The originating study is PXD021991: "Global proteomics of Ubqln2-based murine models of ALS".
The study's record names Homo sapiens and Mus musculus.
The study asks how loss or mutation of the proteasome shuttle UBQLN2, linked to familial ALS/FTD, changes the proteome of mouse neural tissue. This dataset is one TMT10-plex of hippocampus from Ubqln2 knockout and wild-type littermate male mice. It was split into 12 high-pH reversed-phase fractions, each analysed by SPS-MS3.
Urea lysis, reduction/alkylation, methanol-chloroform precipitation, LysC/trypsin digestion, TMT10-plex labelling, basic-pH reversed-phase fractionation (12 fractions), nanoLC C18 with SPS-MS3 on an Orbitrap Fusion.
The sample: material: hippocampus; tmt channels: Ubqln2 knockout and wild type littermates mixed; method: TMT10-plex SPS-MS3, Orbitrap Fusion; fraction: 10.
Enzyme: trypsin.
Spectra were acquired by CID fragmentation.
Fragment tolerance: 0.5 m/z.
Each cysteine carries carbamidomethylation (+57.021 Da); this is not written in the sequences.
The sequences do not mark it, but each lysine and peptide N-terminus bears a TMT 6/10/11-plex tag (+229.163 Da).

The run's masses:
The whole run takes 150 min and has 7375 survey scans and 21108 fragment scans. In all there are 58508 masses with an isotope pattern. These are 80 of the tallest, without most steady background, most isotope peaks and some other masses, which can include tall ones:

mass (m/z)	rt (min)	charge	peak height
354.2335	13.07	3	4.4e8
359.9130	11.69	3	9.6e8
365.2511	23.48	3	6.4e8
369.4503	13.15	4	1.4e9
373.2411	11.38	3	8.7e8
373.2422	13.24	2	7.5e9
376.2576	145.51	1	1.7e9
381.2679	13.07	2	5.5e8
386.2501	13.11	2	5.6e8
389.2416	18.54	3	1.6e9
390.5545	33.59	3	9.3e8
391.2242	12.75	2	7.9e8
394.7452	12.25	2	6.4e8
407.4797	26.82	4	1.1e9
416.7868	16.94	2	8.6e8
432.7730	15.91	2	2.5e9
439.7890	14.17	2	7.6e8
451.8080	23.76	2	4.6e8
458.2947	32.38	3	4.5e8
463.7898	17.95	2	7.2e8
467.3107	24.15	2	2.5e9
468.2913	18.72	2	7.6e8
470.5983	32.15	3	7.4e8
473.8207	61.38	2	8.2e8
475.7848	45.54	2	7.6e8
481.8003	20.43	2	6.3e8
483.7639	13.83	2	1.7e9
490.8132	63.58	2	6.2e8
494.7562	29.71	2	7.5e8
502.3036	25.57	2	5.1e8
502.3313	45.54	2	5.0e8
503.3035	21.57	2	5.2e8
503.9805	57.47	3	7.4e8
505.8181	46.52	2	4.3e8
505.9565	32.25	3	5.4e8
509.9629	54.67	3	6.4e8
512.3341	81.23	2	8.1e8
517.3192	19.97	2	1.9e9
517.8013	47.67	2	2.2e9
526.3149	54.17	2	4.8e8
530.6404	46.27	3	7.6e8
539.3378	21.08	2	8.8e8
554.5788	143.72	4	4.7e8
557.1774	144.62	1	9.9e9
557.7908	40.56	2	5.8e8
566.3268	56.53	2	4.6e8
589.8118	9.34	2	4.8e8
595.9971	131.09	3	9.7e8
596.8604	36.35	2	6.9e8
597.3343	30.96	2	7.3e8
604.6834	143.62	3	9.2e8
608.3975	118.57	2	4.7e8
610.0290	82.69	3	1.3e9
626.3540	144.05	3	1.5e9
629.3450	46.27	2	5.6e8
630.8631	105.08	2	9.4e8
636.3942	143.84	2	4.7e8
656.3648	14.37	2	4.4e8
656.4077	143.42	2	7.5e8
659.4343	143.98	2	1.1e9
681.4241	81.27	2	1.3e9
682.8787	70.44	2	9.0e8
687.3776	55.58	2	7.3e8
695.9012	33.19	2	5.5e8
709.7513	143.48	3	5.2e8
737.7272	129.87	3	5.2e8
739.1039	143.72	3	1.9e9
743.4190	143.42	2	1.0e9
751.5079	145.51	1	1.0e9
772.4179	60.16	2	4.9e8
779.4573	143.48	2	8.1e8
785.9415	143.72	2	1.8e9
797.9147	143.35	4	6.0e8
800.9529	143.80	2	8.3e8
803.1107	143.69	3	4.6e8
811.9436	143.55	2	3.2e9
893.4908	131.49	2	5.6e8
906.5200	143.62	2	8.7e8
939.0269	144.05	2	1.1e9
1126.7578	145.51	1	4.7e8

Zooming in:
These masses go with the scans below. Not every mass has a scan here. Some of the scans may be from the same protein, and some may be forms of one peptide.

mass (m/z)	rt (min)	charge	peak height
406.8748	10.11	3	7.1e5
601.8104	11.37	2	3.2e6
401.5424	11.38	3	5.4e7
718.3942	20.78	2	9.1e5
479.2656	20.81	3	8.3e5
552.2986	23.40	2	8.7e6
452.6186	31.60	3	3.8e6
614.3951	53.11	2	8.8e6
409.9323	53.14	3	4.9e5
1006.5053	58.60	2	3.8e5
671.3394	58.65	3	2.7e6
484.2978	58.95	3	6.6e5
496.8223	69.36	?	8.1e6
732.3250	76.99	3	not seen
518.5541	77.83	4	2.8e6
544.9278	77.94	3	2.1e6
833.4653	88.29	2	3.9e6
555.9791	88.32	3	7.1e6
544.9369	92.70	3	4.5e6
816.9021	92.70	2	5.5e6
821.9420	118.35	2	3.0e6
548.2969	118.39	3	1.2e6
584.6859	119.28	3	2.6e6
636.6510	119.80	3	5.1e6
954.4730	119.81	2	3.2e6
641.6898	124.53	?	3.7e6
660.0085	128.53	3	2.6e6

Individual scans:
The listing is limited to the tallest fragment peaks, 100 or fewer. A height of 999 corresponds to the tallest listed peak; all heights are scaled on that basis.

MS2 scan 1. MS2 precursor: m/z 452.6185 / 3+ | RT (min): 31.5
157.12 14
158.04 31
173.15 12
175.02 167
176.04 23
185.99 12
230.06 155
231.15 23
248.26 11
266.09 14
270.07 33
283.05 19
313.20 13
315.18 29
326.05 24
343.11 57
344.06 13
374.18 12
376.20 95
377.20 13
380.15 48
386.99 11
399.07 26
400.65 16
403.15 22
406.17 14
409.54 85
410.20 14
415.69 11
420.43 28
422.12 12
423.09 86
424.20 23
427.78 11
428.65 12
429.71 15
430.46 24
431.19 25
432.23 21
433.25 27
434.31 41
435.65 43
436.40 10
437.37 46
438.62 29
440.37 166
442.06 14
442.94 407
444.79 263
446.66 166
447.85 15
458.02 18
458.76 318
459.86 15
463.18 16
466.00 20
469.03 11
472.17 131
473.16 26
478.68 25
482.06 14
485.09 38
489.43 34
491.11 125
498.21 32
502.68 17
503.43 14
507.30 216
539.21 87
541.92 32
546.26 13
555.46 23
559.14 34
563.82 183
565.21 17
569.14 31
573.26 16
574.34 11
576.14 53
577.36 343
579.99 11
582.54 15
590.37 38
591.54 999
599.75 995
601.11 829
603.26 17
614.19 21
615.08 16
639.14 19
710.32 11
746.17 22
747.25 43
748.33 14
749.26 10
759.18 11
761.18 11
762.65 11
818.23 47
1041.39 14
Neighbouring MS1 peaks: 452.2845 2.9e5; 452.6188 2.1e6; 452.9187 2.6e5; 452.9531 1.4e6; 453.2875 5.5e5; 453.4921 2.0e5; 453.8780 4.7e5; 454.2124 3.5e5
Match: LESKPPAR
Chance of being right: 0.99
Next best: none
Source protein: ATP-dependent RNA helicase DHX30 (Dhx30, Q99PU8)
Matched peaks: 158.04 -> y1-NH3, 175.02 -> y1, 315.18 -> a1, 326.05 -> y3-NH3, 423.09 -> y4-NH3, 424.20 -> y4-NH3 M+1, 440.37 -> y4, 442.94 -> y6++, 446.66 -> parent-H2O+++, 458.76 -> b4++, 472.17 -> b2, 473.16 -> b2 M+1, 507.30 -> y7++ or b5++, 559.14 -> b3, 591.54 -> b7++

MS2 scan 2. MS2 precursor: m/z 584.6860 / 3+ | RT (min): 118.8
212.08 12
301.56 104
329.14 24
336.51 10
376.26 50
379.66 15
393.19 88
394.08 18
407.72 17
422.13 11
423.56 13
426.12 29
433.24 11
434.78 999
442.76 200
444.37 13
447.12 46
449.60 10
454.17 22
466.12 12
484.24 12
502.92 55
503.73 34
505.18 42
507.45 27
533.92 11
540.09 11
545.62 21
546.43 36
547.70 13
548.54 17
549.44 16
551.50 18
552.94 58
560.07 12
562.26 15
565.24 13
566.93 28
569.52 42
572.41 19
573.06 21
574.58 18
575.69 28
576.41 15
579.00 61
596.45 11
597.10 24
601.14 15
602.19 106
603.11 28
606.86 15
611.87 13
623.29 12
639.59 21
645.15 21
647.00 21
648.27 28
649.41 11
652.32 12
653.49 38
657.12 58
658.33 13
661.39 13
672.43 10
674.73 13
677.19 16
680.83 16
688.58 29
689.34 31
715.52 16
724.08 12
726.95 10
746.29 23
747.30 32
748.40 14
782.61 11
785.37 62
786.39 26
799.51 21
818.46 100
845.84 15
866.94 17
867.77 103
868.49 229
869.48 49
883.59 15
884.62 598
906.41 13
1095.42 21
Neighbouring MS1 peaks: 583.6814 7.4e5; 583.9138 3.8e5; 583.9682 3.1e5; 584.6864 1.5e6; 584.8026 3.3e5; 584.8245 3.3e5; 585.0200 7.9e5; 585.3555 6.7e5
Match: AQENIVPNPLAK
Chance of being right: 0.99
Next best: none
Source protein: Protein OSCP1 (Oscp1, Q8BHW2)
Matched peaks: 329.14 -> y4++, 376.26 -> y1, 393.19 -> b5++, 434.78 -> y6++, 442.76 -> b6++, 447.12 -> y2, 785.37 -> b5, 786.39 -> b5 M+1, 868.49 -> y6, 869.48 -> y6 M+1, 884.62 -> b6, 1095.42 -> b8

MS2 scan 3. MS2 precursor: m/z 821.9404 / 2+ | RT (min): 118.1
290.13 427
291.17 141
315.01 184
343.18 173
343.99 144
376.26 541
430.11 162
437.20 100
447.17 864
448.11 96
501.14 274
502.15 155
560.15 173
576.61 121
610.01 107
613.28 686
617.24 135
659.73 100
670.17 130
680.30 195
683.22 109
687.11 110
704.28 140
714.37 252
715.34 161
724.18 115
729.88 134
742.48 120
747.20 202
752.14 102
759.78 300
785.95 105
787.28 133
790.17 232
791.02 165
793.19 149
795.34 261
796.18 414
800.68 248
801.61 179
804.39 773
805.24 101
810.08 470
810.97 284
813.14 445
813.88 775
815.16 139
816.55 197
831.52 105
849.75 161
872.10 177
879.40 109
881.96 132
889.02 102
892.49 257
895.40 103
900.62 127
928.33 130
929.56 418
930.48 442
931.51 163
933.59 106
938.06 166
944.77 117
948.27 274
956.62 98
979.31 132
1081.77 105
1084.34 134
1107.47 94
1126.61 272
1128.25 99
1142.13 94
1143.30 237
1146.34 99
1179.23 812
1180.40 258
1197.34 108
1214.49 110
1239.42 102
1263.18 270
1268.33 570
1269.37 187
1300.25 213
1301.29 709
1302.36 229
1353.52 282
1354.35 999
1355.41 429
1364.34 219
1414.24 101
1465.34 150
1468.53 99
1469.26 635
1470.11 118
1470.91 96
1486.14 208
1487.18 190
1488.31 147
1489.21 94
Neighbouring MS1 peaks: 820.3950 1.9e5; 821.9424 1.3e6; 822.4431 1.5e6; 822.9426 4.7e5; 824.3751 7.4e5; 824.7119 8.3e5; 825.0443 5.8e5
Match: ISAWQNPVLDDR
Chance of being right: 0.90
Next best: none
Source protein: Non-lysosomal glucosylceramidase (Gba2, Q69ZF3)
Matched peaks: 290.13 -> y2, 343.18 -> b1, 430.11 -> b2, 501.14 -> b3 or y4-NH3, 617.24 -> y5, 714.37 -> y6, 813.14 -> parent-H2O++, 813.88 -> parent-NH3++, 929.56 -> b6, 956.62 -> y8

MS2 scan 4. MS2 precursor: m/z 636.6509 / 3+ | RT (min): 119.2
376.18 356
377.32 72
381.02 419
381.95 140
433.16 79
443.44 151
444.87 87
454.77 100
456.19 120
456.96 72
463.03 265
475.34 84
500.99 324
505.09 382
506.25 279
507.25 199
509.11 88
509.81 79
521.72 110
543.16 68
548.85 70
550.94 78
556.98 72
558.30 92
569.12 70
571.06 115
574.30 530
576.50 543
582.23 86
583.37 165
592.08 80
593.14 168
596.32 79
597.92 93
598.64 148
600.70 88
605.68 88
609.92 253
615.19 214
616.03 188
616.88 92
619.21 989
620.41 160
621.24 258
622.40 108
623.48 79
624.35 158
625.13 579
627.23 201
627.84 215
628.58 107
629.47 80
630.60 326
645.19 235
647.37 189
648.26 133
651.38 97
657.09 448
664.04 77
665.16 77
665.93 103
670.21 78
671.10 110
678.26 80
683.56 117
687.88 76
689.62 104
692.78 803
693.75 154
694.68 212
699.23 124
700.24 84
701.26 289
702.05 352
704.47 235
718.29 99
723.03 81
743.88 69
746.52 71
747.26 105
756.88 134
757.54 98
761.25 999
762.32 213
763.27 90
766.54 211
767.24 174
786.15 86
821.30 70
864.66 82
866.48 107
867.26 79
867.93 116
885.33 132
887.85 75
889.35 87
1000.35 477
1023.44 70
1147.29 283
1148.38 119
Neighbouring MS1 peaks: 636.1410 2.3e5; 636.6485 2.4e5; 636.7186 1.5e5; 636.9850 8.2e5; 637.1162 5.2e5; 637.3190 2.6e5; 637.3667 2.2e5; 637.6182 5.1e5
Match: ILDQGEDFPASEMAR
Chance of being right: 0.99
Next best: none
Source protein: Endoplasmic reticulum resident protein 29 (Erp29, P57759)
Matched peaks: 381.02 -> y7++, 454.77 -> y8++, 456.19 -> b2, 500.99 -> b7++, 543.16 -> a3, 574.30 -> b8++, 576.50 -> y10++, 593.14 -> y5, 596.32 -> y11-H2O++, 630.60 -> parent-H2O+++, 664.04 -> y6, 692.78 -> b11-H2O++, 699.23 -> b4, 702.05 -> b11++, 761.25 -> y7, 762.32 -> y7 M+1, 766.54 -> b12++, 885.33 -> b6, 1000.35 -> b7, 1023.44 -> y9

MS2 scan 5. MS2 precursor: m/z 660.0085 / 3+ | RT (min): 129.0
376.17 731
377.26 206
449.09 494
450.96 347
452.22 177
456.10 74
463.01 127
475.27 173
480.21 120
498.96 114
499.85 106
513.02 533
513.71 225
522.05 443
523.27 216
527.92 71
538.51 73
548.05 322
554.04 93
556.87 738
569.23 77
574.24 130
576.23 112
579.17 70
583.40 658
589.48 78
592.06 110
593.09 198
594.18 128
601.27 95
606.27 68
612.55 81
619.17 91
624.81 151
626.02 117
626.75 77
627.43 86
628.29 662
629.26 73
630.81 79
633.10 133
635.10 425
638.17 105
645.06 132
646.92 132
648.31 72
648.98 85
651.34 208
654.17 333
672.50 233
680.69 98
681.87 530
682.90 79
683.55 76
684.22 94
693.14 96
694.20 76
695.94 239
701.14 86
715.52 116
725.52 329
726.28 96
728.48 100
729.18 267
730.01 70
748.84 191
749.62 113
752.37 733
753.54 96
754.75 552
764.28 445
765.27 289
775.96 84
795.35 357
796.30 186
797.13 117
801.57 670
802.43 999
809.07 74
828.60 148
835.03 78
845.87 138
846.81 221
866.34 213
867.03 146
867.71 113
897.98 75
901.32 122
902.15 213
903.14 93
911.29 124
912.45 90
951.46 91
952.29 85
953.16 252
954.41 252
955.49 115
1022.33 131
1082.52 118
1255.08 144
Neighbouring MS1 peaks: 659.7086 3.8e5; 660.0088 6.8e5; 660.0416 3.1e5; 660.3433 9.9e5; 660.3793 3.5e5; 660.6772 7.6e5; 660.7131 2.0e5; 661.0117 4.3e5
Match: IHLMGDESACIAYIR
Chance of being right: 0.99
Next best: none
Source protein: Calcium/calmodulin-dependent protein kinase type II subunit alpha (Camk2a, P11798)
Matched peaks: 450.96 -> y3, 480.21 -> b2, 513.02 -> b7++, 522.05 -> y4, 556.87 -> b8++, 592.06 -> b9++, 593.09 -> b3, 635.10 -> y5, 654.17 -> parent-H2O+++, 693.14 -> y12++, 764.28 -> b12++, 795.35 -> y6, 796.30 -> y6 M+1, 809.07 -> y14-H2O++, 845.87 -> b13++, 866.34 -> y7, 902.15 -> b14++, 953.16 -> y8

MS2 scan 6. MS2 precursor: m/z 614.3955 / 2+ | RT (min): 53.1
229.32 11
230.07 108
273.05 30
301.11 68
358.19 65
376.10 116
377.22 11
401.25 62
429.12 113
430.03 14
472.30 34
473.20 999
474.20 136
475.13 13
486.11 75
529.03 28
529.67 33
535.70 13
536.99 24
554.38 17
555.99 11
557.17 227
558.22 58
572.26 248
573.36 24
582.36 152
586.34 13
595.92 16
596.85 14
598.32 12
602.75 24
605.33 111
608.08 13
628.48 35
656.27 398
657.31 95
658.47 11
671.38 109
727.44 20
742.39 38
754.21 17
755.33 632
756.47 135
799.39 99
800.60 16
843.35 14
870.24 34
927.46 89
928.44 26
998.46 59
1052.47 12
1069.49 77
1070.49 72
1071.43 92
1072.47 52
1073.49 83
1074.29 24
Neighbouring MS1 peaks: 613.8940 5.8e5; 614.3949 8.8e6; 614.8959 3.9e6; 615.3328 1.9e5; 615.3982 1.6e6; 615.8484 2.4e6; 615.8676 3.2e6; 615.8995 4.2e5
Match: AGAGAVVPK
Chance of being right: 0.99
Next best: none
Source protein: NADH dehydrogenase [ubiquinone] iron-sulfur protein 7, mitochondrial (Ndufs7, Q9DC70)
Matched peaks: 273.05 -> a1, 301.11 -> b1, 376.10 -> y1, 377.22 -> y1 M+1, 401.25 -> a3, 429.12 -> b3, 430.03 -> b3 M+1, 473.20 -> y2, 474.20 -> y2 M+1, 486.11 -> b4, 557.17 -> b5, 558.22 -> b5 M+1, 572.26 -> y3, 573.36 -> y3 M+1, 605.33 -> parent-H2O++, 656.27 -> b6, 657.31 -> b6 M+1, 671.38 -> y4, 727.44 -> a7, 742.39 -> y5, 755.33 -> b7, 756.47 -> b7 M+1, 799.39 -> y6, 927.46 -> y8, 928.44 -> y8 M+1

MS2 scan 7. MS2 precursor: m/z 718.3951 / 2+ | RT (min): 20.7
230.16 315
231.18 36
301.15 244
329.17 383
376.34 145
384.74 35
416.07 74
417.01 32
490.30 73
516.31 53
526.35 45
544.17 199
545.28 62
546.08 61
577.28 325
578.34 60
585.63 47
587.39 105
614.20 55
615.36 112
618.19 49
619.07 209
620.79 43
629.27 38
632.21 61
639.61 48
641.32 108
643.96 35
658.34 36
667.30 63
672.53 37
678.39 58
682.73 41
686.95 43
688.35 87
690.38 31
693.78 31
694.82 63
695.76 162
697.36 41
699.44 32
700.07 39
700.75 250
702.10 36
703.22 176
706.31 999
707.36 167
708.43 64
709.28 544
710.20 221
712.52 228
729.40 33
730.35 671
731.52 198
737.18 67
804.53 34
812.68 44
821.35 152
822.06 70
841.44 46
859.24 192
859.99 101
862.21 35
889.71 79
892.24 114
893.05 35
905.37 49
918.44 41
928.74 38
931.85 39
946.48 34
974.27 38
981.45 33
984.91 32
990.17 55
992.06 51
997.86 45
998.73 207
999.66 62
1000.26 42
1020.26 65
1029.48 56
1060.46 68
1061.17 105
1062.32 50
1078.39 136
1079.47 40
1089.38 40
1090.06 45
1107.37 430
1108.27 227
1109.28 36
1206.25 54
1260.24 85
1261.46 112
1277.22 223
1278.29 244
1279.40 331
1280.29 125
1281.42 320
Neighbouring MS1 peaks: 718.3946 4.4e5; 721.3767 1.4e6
Match: VSQADESNK
Chance of being right: 0.99
Next best: none
Source protein: Biorientation of chromosomes in cell division protein 1-like 1 (Bod1l, E9Q6J5)
Matched peaks: 301.15 -> a1, 329.17 -> b1, 376.34 -> y1, 490.30 -> y2, 516.31 -> a3, 544.17 -> b3, 545.28 -> b3 M+1, 577.28 -> y3, 578.34 -> y3 M+1, 615.36 -> b4, 688.35 -> y4-H2O, 706.31 -> y4, 707.36 -> y4 M+1, 709.28 -> parent-H2O++, 730.35 -> b5, 731.52 -> b5 M+1, 821.35 -> y5, 841.44 -> b6-H2O, 859.24 -> b6, 892.24 -> y6, 893.05 -> y6 M+1, 918.44 -> a7, 946.48 -> b7, 1060.46 -> b8, 1089.38 -> y8-H2O, 1107.37 -> y8, 1108.27 -> y8 M+1

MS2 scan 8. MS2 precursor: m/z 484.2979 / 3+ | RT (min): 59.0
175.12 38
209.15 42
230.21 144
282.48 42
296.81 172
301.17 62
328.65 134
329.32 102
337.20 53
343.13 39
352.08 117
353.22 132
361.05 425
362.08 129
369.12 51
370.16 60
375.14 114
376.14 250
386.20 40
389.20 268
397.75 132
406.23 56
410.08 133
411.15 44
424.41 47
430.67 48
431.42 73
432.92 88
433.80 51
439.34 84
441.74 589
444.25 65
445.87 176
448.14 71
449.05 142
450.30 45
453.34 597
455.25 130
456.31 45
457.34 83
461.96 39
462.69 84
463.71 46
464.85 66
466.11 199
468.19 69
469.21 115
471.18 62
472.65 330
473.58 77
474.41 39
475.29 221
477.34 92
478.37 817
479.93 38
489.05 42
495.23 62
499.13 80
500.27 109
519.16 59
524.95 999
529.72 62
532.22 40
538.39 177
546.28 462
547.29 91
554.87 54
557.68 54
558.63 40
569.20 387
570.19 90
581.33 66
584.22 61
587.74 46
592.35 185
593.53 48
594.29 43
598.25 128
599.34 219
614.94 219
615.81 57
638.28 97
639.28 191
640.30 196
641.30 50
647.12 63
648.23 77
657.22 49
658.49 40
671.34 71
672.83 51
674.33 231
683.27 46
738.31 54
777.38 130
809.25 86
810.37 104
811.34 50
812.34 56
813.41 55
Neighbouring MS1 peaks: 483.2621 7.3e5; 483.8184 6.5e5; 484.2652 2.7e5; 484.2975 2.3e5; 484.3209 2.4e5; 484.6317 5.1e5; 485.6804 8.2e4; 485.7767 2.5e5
Match: LPEAHQGLK
Chance of being right: 0.98
Next best: none
Source protein: Nucleolar complex protein 2 homolog (Noc2l, Q9WV70)
Matched peaks: 343.13 -> b1, 376.14 -> y1, 389.20 -> b5++, 441.74 -> y6++, 453.34 -> b6++, 472.65 -> b7-H2O++, 478.37 -> parent-H2O+++, 538.39 -> b8++, 546.28 -> y3, 547.29 -> y3 M+1, 569.20 -> b3, 570.19 -> b3 M+1, 640.30 -> b4, 641.30 -> b4 M+1, 674.33 -> y4, 777.38 -> b5

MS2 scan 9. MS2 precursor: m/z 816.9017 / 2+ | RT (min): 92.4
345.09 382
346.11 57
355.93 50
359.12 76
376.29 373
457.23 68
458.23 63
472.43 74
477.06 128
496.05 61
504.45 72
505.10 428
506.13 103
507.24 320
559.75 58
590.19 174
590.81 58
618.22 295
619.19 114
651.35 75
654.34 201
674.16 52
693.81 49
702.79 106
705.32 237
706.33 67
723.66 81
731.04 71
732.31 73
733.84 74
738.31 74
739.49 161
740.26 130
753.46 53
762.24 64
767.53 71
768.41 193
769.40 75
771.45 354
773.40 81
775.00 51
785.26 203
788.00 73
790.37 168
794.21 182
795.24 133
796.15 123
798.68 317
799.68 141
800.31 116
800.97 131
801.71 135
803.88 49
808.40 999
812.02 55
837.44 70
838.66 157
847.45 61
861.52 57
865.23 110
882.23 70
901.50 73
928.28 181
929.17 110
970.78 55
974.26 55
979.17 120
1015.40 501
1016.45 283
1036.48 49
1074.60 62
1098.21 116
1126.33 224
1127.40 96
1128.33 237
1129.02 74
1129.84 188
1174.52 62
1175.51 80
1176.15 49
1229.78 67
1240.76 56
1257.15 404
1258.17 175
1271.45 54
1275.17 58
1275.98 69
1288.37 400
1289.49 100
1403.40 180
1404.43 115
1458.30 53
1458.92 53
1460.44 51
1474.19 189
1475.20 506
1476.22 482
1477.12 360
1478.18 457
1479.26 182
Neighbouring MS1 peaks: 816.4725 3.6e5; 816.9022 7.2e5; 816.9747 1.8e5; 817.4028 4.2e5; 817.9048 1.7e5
Match: DCISCNFMK
Chance of being right: 0.99
Next best: none
Source protein: Inactive dipeptidyl peptidase 10 (Dpp10, Q6NXK7)
Matched peaks: 345.09 -> b1, 359.12 -> y1-NH3, 376.29 -> y1, 477.06 -> a2, 505.10 -> b2, 506.13 -> b2 M+1, 507.24 -> y2, 590.19 -> a3, 618.22 -> b3, 619.19 -> b3 M+1, 654.34 -> y3, 705.32 -> b4, 706.33 -> b4 M+1, 768.41 -> y4, 769.40 -> y4 M+1, 865.23 -> b5, 928.28 -> y5, 929.17 -> y5 M+1, 979.17 -> b6, 1015.40 -> y6, 1016.45 -> y6 M+1, 1126.33 -> b7, 1127.40 -> b7 M+1, 1128.33 -> y7, 1271.45 -> y8-NH3, 1288.37 -> y8, 1289.49 -> y8 M+1

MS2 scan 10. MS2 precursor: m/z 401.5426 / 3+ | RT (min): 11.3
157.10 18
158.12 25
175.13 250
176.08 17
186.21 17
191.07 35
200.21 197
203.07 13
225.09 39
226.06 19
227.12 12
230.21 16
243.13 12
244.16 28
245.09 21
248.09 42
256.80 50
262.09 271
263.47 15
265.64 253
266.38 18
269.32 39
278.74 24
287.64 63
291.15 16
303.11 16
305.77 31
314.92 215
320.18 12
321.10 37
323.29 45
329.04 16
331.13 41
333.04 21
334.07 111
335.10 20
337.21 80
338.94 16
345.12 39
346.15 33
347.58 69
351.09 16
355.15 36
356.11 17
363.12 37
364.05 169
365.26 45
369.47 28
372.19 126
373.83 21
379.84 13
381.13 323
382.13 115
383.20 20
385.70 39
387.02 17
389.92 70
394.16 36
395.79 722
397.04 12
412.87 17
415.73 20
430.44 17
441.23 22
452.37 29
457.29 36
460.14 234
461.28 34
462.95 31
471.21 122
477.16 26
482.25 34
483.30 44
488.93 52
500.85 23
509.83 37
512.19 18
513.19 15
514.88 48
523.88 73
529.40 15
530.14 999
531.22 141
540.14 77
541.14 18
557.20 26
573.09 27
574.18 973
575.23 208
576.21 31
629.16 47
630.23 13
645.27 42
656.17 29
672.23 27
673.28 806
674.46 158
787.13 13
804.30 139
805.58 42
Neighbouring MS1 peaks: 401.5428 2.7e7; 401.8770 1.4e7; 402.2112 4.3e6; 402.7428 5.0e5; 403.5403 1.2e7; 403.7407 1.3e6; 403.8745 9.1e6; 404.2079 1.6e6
Match: TENVMHSR
Chance of being right: 0.99
Next best: none
Source protein: G protein-regulated inducer of neurite outgrowth 1 (Gprin1, Q3UNH4)
Matched peaks: 175.13 -> y1, 200.21 -> y3++, 262.09 -> y2, 265.64 -> y4++, 314.92 -> y5++, 331.13 -> b1, 337.21 -> b4++, 372.19 -> y6++, 381.13 -> y3-H2O, 395.79 -> parent-H2O+++, 460.14 -> b2, 461.28 -> b2 M+1, 471.21 -> b6++, 530.14 -> y4, 531.22 -> y4 M+1, 557.20 -> b3-NH3, 574.18 -> b3, 575.23 -> b3 M+1, 629.16 -> y5, 630.23 -> y5 M+1, 673.28 -> b4, 674.46 -> b4 M+1, 804.30 -> b5

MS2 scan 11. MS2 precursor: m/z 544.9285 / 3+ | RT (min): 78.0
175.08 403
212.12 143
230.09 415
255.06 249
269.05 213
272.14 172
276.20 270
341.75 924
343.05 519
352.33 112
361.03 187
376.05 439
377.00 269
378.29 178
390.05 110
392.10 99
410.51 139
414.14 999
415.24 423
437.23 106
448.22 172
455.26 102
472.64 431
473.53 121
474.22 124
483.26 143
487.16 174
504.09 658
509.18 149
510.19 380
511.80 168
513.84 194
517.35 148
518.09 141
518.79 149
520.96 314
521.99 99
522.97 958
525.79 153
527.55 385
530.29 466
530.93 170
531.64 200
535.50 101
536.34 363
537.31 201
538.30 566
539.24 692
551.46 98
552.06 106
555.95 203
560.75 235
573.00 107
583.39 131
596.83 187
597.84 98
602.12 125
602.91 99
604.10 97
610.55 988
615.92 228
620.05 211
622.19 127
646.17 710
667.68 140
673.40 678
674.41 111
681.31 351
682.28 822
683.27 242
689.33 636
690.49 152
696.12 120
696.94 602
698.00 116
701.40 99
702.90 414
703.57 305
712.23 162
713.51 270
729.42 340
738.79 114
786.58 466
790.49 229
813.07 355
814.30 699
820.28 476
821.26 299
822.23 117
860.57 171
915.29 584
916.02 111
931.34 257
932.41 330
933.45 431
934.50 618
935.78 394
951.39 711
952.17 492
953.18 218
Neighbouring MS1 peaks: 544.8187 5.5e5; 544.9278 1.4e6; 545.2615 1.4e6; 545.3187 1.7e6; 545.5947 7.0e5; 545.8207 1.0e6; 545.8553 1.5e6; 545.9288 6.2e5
Match: CAVEMMHMAAPR
Chance of being right: 0.99
Next best: none
Source protein: NADH dehydrogenase [ubiquinone] iron-sulfur protein 7, mitochondrial (Ndufs7, Q9DC70)
Matched peaks: 175.08 -> y1, 255.06 -> y2-NH3, 272.14 -> y2, 341.75 -> y6++, 343.05 -> y3, 390.05 -> b1, 414.14 -> y4, 472.64 -> y8++, 610.55 -> b8++, 622.19 -> y11++, 646.17 -> b9++, 681.31 -> b10++, 682.28 -> y6, 683.27 -> y6 M+1, 689.33 -> b4, 690.49 -> b4 M+1, 820.28 -> b5, 821.26 -> b5 M+1, 951.39 -> b6

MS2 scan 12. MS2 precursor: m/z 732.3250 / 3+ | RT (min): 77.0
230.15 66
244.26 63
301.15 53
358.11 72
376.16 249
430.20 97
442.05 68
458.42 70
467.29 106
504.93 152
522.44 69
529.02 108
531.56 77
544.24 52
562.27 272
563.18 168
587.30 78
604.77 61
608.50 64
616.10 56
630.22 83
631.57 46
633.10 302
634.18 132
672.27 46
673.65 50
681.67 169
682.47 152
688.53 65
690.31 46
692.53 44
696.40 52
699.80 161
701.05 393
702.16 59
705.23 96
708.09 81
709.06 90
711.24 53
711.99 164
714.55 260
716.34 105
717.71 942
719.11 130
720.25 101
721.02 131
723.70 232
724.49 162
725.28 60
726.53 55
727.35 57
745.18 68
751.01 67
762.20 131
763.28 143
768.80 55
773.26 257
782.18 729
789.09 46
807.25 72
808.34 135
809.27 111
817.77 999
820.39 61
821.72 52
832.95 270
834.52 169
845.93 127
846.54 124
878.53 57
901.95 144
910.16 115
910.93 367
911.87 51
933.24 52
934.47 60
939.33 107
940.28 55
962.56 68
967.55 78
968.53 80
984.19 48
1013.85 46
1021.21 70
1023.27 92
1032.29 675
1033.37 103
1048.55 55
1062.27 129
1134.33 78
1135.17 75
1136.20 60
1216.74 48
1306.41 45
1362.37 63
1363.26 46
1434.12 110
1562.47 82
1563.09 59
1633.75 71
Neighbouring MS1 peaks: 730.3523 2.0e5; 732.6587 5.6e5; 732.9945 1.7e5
Match: LWTSDTQGDEAEAGEGGEN
Chance of being right: 0.99
Next best: none
Source protein: 14-3-3 protein zeta/delta (Ywhaz, P63101)
Matched peaks: 301.15 -> y3-H2O, 358.11 -> y4-H2O, 376.16 -> y4, 467.29 -> b6++, 504.93 -> y5, 562.27 -> y6, 630.22 -> b3, 633.10 -> y7, 634.18 -> y7 M+1, 681.67 -> b10++, 717.71 -> b11++, 745.18 -> y8-NH3, 762.20 -> y8, 782.18 -> b12++, 808.34 -> b13-H2O++, 817.77 -> b13++, 845.93 -> b14++, 910.16 -> b15++, 933.24 -> b6, 939.33 -> b16++, 967.55 -> b17++, 1032.29 -> b18++, 1134.33 -> y12, 1562.47 -> b12, 1633.75 -> b13

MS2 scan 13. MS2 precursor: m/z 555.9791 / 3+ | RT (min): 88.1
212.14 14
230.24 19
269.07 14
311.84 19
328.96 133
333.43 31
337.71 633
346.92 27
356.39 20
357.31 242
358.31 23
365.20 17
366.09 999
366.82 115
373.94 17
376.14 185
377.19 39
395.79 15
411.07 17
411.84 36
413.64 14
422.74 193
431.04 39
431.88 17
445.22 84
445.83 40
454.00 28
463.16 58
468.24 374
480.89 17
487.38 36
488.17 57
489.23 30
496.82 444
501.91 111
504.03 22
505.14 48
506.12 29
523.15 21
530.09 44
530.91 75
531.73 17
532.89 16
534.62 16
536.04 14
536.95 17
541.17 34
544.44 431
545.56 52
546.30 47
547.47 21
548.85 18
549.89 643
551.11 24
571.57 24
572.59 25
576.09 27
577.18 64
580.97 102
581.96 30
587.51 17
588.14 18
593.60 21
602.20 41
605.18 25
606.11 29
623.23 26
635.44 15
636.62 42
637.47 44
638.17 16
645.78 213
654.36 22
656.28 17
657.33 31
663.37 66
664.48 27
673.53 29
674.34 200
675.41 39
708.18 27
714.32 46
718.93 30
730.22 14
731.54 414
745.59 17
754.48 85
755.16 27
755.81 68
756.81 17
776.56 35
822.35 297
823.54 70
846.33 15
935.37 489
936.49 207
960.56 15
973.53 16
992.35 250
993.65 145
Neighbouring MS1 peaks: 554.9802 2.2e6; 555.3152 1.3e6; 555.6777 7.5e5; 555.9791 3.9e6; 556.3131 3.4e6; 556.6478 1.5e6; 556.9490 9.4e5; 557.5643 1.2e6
Match: LSDYNIGPNSK
Chance of being right: 0.99
Next best: none
Source protein: Ubiquitin-like protein 4A (Ubl4a, P21126)
Matched peaks: 337.71 -> y4++, 357.31 -> y5-H2O++, 366.09 -> y5++, 376.14 -> y1, 377.19 -> y1 M+1, 422.74 -> y6++, 445.22 -> y2-H2O, 463.16 -> y2, 468.24 -> b6++, 496.82 -> b7++, 549.89 -> parent-H2O+++, 577.18 -> y3, 602.20 -> b9++, 645.78 -> b10++, 657.33 -> y4-NH3, 674.34 -> y4, 675.41 -> y4 M+1, 822.35 -> b5, 823.54 -> b5 M+1, 935.37 -> b6, 936.49 -> b6 M+1, 992.35 -> b7

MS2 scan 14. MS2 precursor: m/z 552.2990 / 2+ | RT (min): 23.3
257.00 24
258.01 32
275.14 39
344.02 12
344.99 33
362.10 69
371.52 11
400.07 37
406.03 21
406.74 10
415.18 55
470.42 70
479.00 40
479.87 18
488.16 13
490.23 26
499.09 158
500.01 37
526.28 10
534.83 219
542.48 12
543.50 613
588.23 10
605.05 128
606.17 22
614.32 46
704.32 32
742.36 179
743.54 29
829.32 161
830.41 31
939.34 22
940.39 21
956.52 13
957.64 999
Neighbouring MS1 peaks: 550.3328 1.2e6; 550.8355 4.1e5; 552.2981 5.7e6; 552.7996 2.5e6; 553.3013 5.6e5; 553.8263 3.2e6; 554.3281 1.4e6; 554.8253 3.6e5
Match: GIVDQSQQ
Chance of being right: 0.99
Next best: none
Source protein: 14-3-3 protein zeta/delta (Ywhaz, P63101)
Matched peaks: 257.00 -> y2-H2O, 258.01 -> y2-NH3, 275.14 -> y2, 344.99 -> y3-NH3, 362.10 -> y3, 400.07 -> b2, 490.23 -> y4, 499.09 -> b3, 500.01 -> b3 M+1, 543.50 -> parent-H2O++, 605.05 -> y5, 606.17 -> y5 M+1, 614.32 -> b4, 704.32 -> y6, 742.36 -> b5, 743.54 -> b5 M+1, 829.32 -> b6, 830.41 -> b6 M+1, 939.34 -> b7-H2O, 957.64 -> b7

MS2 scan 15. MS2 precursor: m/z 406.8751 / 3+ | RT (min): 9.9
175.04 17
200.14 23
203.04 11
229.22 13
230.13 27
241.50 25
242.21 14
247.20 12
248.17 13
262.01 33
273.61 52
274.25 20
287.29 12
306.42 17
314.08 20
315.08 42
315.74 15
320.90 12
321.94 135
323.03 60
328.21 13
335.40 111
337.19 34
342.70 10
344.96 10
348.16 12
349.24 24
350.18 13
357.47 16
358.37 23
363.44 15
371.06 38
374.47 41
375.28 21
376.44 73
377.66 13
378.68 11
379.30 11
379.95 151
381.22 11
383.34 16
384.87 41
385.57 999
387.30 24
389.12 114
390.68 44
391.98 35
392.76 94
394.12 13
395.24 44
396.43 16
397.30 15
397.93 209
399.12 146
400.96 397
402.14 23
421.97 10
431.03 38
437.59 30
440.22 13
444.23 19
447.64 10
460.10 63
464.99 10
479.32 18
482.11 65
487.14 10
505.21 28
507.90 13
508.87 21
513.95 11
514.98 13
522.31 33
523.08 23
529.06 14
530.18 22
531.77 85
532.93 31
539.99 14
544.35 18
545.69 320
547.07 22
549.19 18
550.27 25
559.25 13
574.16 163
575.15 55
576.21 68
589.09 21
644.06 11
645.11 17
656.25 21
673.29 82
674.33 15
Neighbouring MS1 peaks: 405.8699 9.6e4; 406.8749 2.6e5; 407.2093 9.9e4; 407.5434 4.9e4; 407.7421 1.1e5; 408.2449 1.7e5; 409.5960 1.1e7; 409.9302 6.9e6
Compared with scan 10, this peptide measures about 16.00 Da heavier. The peaks in common include scan 10's b2, b3, b4 and y2. Moved by the same mass, divided by the ion's charge: that scan's y6++ to 379.95.
Match: TENVM[Oxidation]HSR
Chance of being right: 0.99
Next best: none
Source protein: G protein-regulated inducer of neurite outgrowth 1 (Gprin1, Q3UNH4)
Matched peaks: 262.01 -> y2, 379.95 -> y6++, 400.96 -> parent-H2O+++, 460.10 -> b2, 574.16 -> b3, 575.15 -> b3 M+1, 673.29 -> b4, 674.33 -> b4 M+1

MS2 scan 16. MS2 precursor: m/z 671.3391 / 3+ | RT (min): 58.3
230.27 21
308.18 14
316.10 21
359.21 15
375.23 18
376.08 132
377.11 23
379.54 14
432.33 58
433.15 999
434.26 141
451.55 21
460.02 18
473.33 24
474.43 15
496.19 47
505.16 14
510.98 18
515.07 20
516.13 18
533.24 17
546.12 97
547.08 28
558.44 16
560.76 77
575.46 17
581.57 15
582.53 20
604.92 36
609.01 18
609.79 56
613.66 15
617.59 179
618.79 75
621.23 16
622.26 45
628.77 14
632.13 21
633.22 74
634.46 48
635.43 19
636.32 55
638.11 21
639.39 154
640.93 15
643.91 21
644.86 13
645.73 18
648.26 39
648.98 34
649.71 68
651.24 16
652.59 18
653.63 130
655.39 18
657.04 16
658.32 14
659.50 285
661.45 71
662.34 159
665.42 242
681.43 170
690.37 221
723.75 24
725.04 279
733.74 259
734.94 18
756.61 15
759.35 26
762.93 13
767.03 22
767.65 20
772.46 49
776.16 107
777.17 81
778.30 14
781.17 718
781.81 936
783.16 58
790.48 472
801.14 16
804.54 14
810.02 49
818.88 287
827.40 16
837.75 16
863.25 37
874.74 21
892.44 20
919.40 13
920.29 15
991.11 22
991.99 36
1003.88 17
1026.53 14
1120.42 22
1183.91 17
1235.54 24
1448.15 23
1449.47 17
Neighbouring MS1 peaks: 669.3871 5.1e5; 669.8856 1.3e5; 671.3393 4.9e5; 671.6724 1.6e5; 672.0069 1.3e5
Match: VDCTASGAEN[Deamidated]SGSLGK
Chance of being right: 0.98
Next best: none
Source protein: G protein-regulated inducer of neurite outgrowth 1 (Gprin1, Q3UNH4)
Matched peaks: 376.08 -> y1, 377.11 -> y1 M+1, 433.15 -> y2, 434.26 -> y2 M+1, 496.19 -> b8++, 546.12 -> y3, 547.08 -> y3 M+1, 560.76 -> b9++, 633.22 -> y4, 665.42 -> parent-H2O+++, 681.43 -> b12-H2O++, 690.37 -> b12++ or y5, 725.04 -> b13-H2O++ or b13-NH3++, 733.74 -> b13++, 759.35 -> y6-H2O, 776.16 -> b5, 781.17 -> b14-H2O++, 790.48 -> b14++, 818.88 -> b15++, 863.25 -> b6, 892.44 -> y7, 1120.42 -> b9

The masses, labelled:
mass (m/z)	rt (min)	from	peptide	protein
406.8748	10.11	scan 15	TENVM[Oxidation]HSR	Gprin1
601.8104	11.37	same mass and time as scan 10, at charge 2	TENVMHSR	Gprin1
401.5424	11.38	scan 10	TENVMHSR	Gprin1
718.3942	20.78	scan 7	VSQADESNK	Bod1l
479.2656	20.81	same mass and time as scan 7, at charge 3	VSQADESNK	Bod1l
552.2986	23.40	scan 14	GIVDQSQQ	Ywhaz
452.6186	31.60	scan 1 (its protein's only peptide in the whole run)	LESKPPAR	Dhx30 (rests on one peptide)
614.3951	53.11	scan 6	AGAGAVVPK	Ndufs7
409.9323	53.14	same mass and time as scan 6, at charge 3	AGAGAVVPK	Ndufs7
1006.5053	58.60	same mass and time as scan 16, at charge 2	VDCTASGAEN[Deamidated]SGSLGK	Gprin1
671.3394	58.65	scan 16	VDCTASGAEN[Deamidated]SGSLGK	Gprin1
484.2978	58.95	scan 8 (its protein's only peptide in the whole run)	LPEAHQGLK	Noc2l (rests on one peptide)
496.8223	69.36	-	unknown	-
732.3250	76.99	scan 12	LWTSDTQGDEAEAGEGGEN	Ywhaz
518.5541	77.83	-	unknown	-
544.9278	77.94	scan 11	CAVEMMHMAAPR	Ndufs7
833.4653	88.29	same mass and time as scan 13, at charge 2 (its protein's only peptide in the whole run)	LSDYNIGPNSK	Ubl4a (rests on one peptide)
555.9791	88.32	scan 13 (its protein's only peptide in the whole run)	LSDYNIGPNSK	Ubl4a (rests on one peptide)
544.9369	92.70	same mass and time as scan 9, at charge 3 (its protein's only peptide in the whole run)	DCISCNFMK	Dpp10 (rests on one peptide)
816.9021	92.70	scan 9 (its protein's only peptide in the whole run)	DCISCNFMK	Dpp10 (rests on one peptide)
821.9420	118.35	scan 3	ISAWQNPVLDDR	Gba2
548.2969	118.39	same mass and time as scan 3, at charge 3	ISAWQNPVLDDR	Gba2
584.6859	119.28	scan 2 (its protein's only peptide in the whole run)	AQENIVPNPLAK	Oscp1 (rests on one peptide)
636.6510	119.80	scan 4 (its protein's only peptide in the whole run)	ILDQGEDFPASEMAR	Erp29 (rests on one peptide)
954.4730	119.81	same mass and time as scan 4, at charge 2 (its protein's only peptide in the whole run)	ILDQGEDFPASEMAR	Erp29 (rests on one peptide)
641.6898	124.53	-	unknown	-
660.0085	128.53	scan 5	IHLMGDESACIAYIR	Camk2a

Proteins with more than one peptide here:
- Scans 6 and 11: 2 peptides of NADH dehydrogenase [ubiquinone] iron-sulfur protein 7, mitochondrial (Ndufs7, Q9DC70). These scans cover residues 54-62 and 100-111 of its 224 residues.
- Scans 10, 15 and 16: 2 peptides of G protein-regulated inducer of neurite outgrowth 1 (Gprin1, Q3UNH4). These scans cover residues 154-169 and 206-213 of its 932 residues.
- Scans 12 and 14: 2 peptides of 14-3-3 protein zeta/delta (Ywhaz, P63101). These scans cover residues 140-147 and 227-245 of its 245 residues.